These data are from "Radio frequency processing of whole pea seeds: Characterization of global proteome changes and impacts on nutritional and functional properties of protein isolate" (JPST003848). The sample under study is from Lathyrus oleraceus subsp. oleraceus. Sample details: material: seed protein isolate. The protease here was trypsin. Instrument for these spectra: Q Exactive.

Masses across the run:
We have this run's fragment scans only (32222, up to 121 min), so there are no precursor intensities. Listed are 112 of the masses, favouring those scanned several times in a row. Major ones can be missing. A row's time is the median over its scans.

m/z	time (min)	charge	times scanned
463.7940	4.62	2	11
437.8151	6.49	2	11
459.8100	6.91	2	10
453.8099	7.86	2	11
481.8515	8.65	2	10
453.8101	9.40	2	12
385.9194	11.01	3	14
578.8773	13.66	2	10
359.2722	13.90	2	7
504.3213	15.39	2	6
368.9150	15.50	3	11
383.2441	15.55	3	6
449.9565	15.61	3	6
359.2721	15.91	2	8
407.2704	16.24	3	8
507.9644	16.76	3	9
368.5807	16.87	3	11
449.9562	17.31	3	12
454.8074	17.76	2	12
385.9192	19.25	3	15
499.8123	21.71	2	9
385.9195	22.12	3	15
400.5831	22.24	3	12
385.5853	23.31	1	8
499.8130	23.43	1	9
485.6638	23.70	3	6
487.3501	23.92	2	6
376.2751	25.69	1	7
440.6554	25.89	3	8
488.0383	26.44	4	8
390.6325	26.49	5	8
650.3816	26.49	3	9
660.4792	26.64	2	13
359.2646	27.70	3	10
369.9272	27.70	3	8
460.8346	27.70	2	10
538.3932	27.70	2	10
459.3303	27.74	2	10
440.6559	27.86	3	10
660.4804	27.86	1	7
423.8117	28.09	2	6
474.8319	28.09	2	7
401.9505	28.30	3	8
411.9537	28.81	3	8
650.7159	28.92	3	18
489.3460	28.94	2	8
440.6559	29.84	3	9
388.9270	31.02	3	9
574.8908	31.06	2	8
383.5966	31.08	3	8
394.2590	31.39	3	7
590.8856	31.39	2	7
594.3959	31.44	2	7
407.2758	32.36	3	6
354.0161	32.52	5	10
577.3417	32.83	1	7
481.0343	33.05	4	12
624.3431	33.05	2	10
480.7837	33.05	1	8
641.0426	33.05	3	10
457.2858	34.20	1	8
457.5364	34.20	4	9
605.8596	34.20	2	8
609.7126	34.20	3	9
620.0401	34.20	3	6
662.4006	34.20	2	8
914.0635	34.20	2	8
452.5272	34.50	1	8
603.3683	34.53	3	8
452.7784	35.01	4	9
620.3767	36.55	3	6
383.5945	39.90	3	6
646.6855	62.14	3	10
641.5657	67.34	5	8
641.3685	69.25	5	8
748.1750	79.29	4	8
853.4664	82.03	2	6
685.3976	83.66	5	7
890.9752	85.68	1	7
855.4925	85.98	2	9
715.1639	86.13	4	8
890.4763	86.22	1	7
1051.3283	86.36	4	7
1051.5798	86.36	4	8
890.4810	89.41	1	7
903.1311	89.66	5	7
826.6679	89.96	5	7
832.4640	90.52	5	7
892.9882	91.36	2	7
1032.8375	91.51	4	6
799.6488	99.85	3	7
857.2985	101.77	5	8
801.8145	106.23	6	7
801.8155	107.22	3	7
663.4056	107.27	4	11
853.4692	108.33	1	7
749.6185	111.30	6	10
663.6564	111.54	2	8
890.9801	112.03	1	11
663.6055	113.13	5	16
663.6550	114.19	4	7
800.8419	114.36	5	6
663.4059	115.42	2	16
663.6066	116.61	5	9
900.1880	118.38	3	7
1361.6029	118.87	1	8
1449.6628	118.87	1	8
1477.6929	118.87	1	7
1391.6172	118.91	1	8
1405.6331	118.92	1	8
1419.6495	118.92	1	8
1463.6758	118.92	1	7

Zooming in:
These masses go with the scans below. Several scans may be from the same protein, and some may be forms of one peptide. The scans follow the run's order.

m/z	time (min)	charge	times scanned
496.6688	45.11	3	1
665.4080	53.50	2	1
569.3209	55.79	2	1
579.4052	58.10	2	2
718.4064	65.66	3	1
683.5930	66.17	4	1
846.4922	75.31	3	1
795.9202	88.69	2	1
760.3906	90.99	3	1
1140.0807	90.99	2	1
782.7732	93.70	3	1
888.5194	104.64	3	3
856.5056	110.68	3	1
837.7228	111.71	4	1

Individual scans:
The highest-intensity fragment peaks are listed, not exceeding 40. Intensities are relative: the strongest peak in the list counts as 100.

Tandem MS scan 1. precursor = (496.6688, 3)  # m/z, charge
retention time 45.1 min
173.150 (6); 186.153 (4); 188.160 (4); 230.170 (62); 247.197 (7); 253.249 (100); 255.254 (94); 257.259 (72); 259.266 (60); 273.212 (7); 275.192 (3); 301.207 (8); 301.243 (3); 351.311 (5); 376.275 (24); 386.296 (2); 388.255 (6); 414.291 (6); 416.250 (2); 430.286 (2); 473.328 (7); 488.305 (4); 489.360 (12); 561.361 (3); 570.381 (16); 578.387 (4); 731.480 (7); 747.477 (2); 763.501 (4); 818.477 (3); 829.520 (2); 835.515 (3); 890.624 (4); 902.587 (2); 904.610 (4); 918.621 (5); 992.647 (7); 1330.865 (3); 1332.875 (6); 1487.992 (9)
Candidate peptides:
1. [TMT6plex]-AIFK[TMT6plex]PPK[TMT6plex], 90%
Peak identities: 376.275 is y1, 473.328 is y2, 570.381 is y3, 301.207 is b1, 414.291 is b2, 561.361 is b3, 918.621 is b4, 273.212 is a1, 386.296 is a2, 890.624 is a4, 1487.992 is prec, 230.170 is intact tag

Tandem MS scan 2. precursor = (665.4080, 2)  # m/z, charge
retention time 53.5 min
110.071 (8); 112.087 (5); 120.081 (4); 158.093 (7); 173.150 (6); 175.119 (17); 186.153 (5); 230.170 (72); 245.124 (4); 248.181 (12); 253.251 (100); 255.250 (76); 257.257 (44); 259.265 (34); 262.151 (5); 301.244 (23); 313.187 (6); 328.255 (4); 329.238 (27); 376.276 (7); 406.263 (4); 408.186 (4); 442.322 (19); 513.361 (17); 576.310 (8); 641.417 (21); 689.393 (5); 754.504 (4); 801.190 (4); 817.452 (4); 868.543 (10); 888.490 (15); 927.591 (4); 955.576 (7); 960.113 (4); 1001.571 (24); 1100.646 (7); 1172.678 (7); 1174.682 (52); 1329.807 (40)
Candidate peptides:
1. [TMT6plex]-VLAQLGGSISR, 99%
Peak identities: 175.119 is y1, 262.151 is y2, 576.310 is y6, 689.393 is y7, 817.452 is y8, 888.490 is y9, 1001.571 is y10, 329.238 is b1, 442.322 is b2, 513.361 is b3, 641.417 is b4, 754.504 is b5, 868.543 is b7, 955.576 is b8, 158.093 is y1-NH3, 245.124 is y2-NH3, 301.244 is a1, 1329.807 is prec, 313.187 is internal-LAQ, 112.087 is R-NH3 immonium, 230.170 is intact tag

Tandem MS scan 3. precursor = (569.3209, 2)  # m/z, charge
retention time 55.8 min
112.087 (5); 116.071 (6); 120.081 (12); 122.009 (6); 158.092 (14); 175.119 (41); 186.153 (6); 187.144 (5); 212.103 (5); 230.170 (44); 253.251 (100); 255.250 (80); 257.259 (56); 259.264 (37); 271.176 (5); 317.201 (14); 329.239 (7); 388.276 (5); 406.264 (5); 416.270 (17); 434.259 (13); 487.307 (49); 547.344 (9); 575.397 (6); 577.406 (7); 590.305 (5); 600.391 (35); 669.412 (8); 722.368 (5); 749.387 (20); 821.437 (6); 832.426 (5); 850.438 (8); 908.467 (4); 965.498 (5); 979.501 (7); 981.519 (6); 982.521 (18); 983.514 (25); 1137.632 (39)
Candidate peptides:
1. [+229.1629]-SVALC[+45.9877]TLR, 90%
Peak identities: 175.119 is y1, 722.368 is y6, 821.437 is y7, 317.201 is b1, 416.270 is b2, 487.307 is b3, 600.391 is b4, 749.387 is b5, 850.438 is b6, 158.092 is y1-NH3, 271.176 is y2-NH3, 832.426 is b6-H2O, 388.276 is a2, 1137.632 is prec, 112.087 is R-NH3 immonium, 230.170 is intact tag

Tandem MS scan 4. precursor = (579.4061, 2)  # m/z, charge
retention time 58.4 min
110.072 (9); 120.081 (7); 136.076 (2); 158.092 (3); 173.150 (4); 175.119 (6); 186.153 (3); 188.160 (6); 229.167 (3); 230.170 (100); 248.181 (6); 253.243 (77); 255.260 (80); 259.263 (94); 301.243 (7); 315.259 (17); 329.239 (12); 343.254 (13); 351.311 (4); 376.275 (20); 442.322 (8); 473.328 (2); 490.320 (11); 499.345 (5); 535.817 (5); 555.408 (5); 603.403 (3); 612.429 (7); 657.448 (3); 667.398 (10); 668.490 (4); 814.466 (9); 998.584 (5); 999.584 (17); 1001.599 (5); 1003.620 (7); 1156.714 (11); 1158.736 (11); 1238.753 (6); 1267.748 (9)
Candidate peptides:
1. [TMT6plex]-LVLIGGK[TMT6plex], 65%
Peak identities: 376.275 is y1, 490.320 is y3, 603.403 is y4, 343.254 is b1, 442.322 is b2, 555.408 is b3, 668.490 is b4, 315.259 is a1, 230.170 is intact tag

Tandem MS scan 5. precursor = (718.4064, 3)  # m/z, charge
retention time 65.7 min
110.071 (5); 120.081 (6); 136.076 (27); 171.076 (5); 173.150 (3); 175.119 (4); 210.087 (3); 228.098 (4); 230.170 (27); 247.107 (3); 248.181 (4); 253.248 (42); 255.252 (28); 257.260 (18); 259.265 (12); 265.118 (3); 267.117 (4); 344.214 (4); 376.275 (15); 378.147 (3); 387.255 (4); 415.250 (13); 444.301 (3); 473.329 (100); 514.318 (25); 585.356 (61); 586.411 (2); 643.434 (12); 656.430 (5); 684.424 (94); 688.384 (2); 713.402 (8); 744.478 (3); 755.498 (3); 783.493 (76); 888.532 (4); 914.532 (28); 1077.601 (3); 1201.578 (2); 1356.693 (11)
Candidate peptides:
1. [TMT6plex]-NAVAVVMYTSGSTGLPK[TMT6plex], 99%
Peak identities: 376.275 is y1, 473.329 is y2, 586.411 is y3, 643.434 is y4, 744.478 is y5, 888.532 is y7, 344.214 is b1, 415.250 is b2, 514.318 is b3, 585.356 is b4, 684.424 is b5, 783.493 is b6, 914.532 is b7, 1077.601 is b8, 387.255 is a2, 656.430 is a5, 755.498 is a6, 247.107 is internal-YT-H2O, 265.118 is internal-YT, 136.076 is Y immonium, 230.170 is intact tag

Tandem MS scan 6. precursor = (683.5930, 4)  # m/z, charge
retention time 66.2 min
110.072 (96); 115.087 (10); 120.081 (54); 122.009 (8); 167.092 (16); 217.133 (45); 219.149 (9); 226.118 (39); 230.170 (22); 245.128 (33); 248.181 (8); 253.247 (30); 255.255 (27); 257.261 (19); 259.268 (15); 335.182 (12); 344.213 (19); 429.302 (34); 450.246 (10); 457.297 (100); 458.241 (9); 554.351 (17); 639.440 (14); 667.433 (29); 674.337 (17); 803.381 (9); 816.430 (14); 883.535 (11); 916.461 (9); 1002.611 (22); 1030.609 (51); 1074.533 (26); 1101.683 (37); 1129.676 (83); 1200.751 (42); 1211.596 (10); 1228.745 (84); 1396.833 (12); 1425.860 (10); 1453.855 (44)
Candidate peptides:
1. [+229.1629]-GGIPIC[+45.9877]FPQFANHGTLESHGFAR, 90%
Peak identities: 450.246 is y4, 674.337 is y6, 803.381 is y7, 916.461 is y8, 1074.533 is y10, 1211.596 is y11, 344.213 is b2, 457.297 is b3, 554.351 is b4, 667.433 is b5, 816.430 is b6, 429.302 is a3, 639.440 is a5, 110.072 is H immonium, 120.081 is F immonium, 230.170 is intact tag

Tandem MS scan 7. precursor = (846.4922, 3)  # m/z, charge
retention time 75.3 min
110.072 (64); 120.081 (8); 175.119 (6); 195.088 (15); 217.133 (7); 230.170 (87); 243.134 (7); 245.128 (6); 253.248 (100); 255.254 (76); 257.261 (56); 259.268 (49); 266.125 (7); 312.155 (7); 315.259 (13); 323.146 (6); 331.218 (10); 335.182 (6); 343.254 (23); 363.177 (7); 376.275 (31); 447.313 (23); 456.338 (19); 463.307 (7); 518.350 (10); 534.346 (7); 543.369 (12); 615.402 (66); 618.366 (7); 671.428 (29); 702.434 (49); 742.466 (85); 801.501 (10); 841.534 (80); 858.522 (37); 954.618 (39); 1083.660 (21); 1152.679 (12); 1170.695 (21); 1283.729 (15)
Candidate peptides:
1. [TMT6plex]-LLSQAVLESMIGAHGVSPAAK[TMT6plex], 99%
Peak identities: 376.275 is y1, 447.313 is y2, 518.350 is y3, 615.402 is y4, 702.434 is y5, 801.501 is y6, 858.522 is y7, 343.254 is b1, 456.338 is b2, 543.369 is b3, 671.428 is b4, 742.466 is b5, 841.534 is b6, 954.618 is b7, 1083.660 is b8, 1170.695 is b9, 1152.679 is b9-H2O, 1283.729 is b10-H2O, 315.259 is a1, 195.088 is internal-HG, 243.134 is internal-LE, 266.125 is internal-GAH, 323.146 is internal-GAHG, 110.072 is H immonium, 230.170 is intact tag

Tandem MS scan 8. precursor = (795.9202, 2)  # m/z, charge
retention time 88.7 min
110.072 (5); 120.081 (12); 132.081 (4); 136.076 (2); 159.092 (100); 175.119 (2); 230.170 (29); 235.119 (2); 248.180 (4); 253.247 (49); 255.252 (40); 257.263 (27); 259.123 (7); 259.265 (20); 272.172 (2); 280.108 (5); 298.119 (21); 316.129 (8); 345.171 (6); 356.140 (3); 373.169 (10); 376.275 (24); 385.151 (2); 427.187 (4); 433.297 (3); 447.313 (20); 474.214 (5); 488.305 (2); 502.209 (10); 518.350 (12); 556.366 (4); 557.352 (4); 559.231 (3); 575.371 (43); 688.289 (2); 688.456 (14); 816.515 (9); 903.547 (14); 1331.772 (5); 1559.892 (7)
Candidate peptides:
1. [Acetyl]-SWWWSGAIGAAK[TMT6plex], 99%
Peak identities: 376.275 is y1, 447.313 is y2, 518.350 is y3, 575.371 is y4, 688.456 is y5, 816.515 is y7, 903.547 is y8, 316.129 is b2, 502.209 is b3, 688.289 is b4, 298.119 is b2-H2O, 474.214 is a3, 345.171 is internal-WW-CO, 373.169 is internal-WW, 159.092 is W immonium, 230.170 is intact tag

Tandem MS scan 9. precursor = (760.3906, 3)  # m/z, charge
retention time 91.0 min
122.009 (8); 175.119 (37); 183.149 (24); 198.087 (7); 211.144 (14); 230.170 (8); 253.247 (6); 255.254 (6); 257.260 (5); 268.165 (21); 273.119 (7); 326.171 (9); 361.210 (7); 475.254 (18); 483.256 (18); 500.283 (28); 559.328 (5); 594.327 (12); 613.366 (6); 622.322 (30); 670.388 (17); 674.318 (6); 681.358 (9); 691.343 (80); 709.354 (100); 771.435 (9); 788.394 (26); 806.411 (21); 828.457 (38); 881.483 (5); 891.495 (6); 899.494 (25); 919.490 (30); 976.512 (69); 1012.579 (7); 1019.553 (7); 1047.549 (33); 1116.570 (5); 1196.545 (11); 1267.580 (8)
Candidate peptides:
1. [+229.1629]-MNFSPLGAC[+45.9877]ALAGTGLPIDR, 90%
Peak identities: 175.119 is y1, 500.283 is y4, 613.366 is y5, 670.388 is y6, 771.435 is y7, 828.457 is y8, 899.494 is y9, 1012.579 is y10, 361.210 is b1, 475.254 is b2, 622.322 is b3, 709.354 is b4, 806.411 is b5, 919.490 is b6, 976.512 is b7, 1047.549 is b8, 1196.545 is b9, 1267.580 is b10, 273.119 is y2-NH3, 483.256 is y4-NH3, 881.483 is y9-H2O, 691.343 is b4-H2O, 788.394 is b5-H2O, 594.327 is a3, 681.358 is a4, 891.495 is a6, 1019.553 is a8, 183.149 is internal-PL-CO, 211.144 is internal-PL, 268.165 is internal-PLG, 326.171 is internal-PID, 230.170 is intact tag

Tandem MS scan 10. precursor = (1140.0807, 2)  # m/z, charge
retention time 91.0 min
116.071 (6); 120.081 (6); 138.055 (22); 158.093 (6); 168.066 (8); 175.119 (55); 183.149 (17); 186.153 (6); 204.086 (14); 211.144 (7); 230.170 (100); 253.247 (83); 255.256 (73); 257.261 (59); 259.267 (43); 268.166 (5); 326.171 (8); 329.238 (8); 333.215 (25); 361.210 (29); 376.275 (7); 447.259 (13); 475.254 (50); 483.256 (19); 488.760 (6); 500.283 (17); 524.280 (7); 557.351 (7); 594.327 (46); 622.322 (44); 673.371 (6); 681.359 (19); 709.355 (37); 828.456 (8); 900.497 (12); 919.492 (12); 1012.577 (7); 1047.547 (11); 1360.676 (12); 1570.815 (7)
Same neutral mass as scan 9, at another charge and at about the same time. The peaks in common include that scan's b3, b4, b6, b8, y1, y4, y8 and y10.
Candidate peptides:
1. [+229.1629]-MNFSPLGAC[+45.9877]ALAGTGLPIDR, 90%
Peak identities: 175.119 is y1, 500.283 is y4, 828.456 is y8, 1012.577 is y10, 1360.676 is y14, 1570.815 is y16, 361.210 is b1, 475.254 is b2, 622.322 is b3, 709.355 is b4, 919.492 is b6, 1047.547 is b8, 158.093 is y1-NH3, 483.256 is y4-NH3, 333.215 is a1, 447.259 is a2, 594.327 is a3, 681.359 is a4, 183.149 is internal-PL-CO, 211.144 is internal-PL, 268.166 is internal-PLG, 326.171 is internal-PID, 120.081 is F immonium, 230.170 is intact tag

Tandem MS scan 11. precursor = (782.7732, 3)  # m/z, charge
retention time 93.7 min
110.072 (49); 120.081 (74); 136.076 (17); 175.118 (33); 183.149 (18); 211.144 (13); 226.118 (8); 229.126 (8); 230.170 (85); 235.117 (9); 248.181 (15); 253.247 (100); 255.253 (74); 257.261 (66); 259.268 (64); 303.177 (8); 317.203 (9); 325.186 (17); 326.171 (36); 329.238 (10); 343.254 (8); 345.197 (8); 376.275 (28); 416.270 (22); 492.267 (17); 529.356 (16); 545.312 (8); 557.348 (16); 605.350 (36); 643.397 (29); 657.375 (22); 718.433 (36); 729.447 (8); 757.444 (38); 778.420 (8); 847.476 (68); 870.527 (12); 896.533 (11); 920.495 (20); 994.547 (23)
Candidate peptides:
1. [TMT6plex]-DFLLEFLSANAITAVHLSR, 90%
Peak identities: 175.118 is y1, 896.533 is y8, 345.197 is b1, 492.267 is b2, 605.350 is b3, 718.433 is b4, 847.476 is b5, 994.547 is b6, 317.203 is a1, 110.072 is H immonium, 120.081 is F immonium, 230.170 is intact tag

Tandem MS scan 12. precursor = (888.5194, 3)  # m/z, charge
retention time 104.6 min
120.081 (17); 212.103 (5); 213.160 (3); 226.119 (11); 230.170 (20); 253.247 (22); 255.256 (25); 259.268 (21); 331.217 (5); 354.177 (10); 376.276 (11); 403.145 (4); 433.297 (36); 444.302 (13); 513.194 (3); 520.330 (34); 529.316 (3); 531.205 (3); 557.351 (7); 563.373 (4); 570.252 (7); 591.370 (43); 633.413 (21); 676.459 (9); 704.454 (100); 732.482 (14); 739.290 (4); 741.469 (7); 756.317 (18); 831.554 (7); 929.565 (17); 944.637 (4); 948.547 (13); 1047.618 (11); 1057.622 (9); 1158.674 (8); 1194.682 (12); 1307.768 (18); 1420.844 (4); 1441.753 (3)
Candidate peptides: no peptide assigned

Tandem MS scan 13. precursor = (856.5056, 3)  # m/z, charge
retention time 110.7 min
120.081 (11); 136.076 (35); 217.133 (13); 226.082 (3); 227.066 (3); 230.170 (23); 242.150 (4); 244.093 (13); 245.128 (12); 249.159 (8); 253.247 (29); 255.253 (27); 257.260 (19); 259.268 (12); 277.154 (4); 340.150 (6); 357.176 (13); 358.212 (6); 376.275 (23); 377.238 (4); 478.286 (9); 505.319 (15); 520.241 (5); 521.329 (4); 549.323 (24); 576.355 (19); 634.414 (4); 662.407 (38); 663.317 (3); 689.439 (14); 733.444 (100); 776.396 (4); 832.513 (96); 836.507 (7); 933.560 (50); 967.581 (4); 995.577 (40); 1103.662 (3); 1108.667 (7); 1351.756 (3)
Candidate peptides:
1. [TMT6plex]-FTAIAVYLQDIAVPFLAEK[TMT6plex], 99%
Peak identities: 376.275 is y1, 505.319 is y2, 576.355 is y3, 689.439 is y4, 836.507 is y5, 933.560 is y6, 1103.662 is y8, 377.238 is b1, 478.286 is b2, 549.323 is b3, 662.407 is b4, 733.444 is b5, 832.513 is b6, 995.577 is b7, 1108.667 is b8, 1351.756 is b10, 521.329 is a3, 634.414 is a4, 967.581 is a7, 217.133 is internal-PF-CO, 242.150 is internal-LQ, 244.093 is internal-QD, 245.128 is internal-PF, 249.159 is internal-YL-CO, 277.154 is internal-YL, 357.176 is internal-LQD, 358.212 is internal-PFL, 520.241 is internal-YLQD, 120.081 is F immonium, 136.076 is Y immonium, 230.170 is intact tag

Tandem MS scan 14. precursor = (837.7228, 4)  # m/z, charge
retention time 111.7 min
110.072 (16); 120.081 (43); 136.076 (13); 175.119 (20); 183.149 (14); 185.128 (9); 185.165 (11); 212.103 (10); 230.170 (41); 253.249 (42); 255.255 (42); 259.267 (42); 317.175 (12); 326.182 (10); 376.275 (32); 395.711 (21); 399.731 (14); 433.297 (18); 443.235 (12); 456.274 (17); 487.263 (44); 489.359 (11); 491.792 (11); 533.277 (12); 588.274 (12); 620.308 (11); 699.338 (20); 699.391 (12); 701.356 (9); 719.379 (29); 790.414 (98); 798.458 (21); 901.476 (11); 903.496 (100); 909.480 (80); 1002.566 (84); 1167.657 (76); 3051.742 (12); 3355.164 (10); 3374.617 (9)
Candidate peptides:
1. [TMT6plex]-TSDSVALVIGVTGIVGNSLAEILPLPDTPGGR, 90%
Peak identities: 175.119 is y1, 487.263 is y5, 699.338 is y7, 909.480 is y9, 533.277 is b3, 620.308 is b4, 719.379 is b5, 790.414 is b6, 903.496 is b7, 1002.566 is b8, 185.128 is internal-AL, 212.103 is internal-PGG, 230.170 is intact tag

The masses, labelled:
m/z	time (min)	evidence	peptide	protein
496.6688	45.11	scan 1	[TMT6plex]-AIFK[TMT6plex]PPK[TMT6plex]	glucose-6-phosphate 1-epimerase (A0A9D5GYM1)
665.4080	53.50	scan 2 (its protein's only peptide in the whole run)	[TMT6plex]-VLAQLGGSISR	Signal recognition particle 54 kDa protein (A0A9D5A064) (rests on one peptide)
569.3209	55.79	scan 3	[+229.1629]-SVALC[+45.9877]TLR	argininosuccinate lyase (A0A9D5AG87)
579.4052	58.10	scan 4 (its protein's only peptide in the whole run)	[TMT6plex]-LVLIGGK[TMT6plex] (uncertain)	Uncharacterized protein (A0A9D4X9G1), if the peptide is right (rests on one peptide)
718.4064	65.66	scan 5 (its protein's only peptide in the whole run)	[TMT6plex]-NAVAVVMYTSGSTGLPK[TMT6plex]	Long chain acyl-CoA synthetase 8 (A0A9D4WRR2) (rests on one peptide)
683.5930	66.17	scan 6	[+229.1629]-GGIPIC[+45.9877]FPQFANHGTLESHGFAR	glucose-6-phosphate 1-epimerase (A0A9D5GYM1)
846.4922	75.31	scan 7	[TMT6plex]-LLSQAVLESMIGAHGVSPAAK[TMT6plex]	Chalcone-flavonone isomerase family protein (A0A9D5ABK6)
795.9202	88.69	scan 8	[Acetyl]-SWWWSGAIGAAK[TMT6plex]	Mitochondrial peripheral inner membrane protein (A0A9D4WPD0)
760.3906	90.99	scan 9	[+229.1629]-MNFSPLGAC[+45.9877]ALAGTGLPIDR	argininosuccinate lyase (A0A9D5AG87)
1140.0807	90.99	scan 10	[+229.1629]-MNFSPLGAC[+45.9877]ALAGTGLPIDR	argininosuccinate lyase (A0A9D5AG87)
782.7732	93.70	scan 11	[TMT6plex]-DFLLEFLSANAITAVHLSR	argininosuccinate lyase (A0A9D5AG87)
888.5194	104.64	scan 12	no label	-
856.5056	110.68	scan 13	[TMT6plex]-FTAIAVYLQDIAVPFLAEK[TMT6plex]	Chalcone-flavonone isomerase family protein (A0A9D5ABK6)
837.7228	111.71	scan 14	[TMT6plex]-TSDSVALVIGVTGIVGNSLAEILPLPDTPGGR	Mitochondrial peripheral inner membrane protein (A0A9D4WPD0)

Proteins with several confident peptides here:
- Scans 1 and 6: 2 peptides of glucose-6-phosphate 1-epimerase (KIW84_014049, A0A9D5GYM1). These scans cover residues 66-72 and 76-98 of its 323 residues.
- Scans 3, 9, 10 and 11: 3 peptides of argininosuccinate lyase (KIW84_051596, A0A9D5AG87). These scans cover residues 264-283, 307-325 and 465-472 of its 533 residues.
- Scans 7 and 13: 2 peptides of Chalcone-flavonone isomerase family protein (KIW84_066409, A0A9D5ABK6). These scans cover residues 48-66 and 185-205 of its 224 residues.
- Scans 8 and 14: 2 peptides of Mitochondrial peripheral inner membrane protein (KIW84_051391, A0A9D4WPD0). These scans cover residues 2-13 and 24-55 of its 392 residues.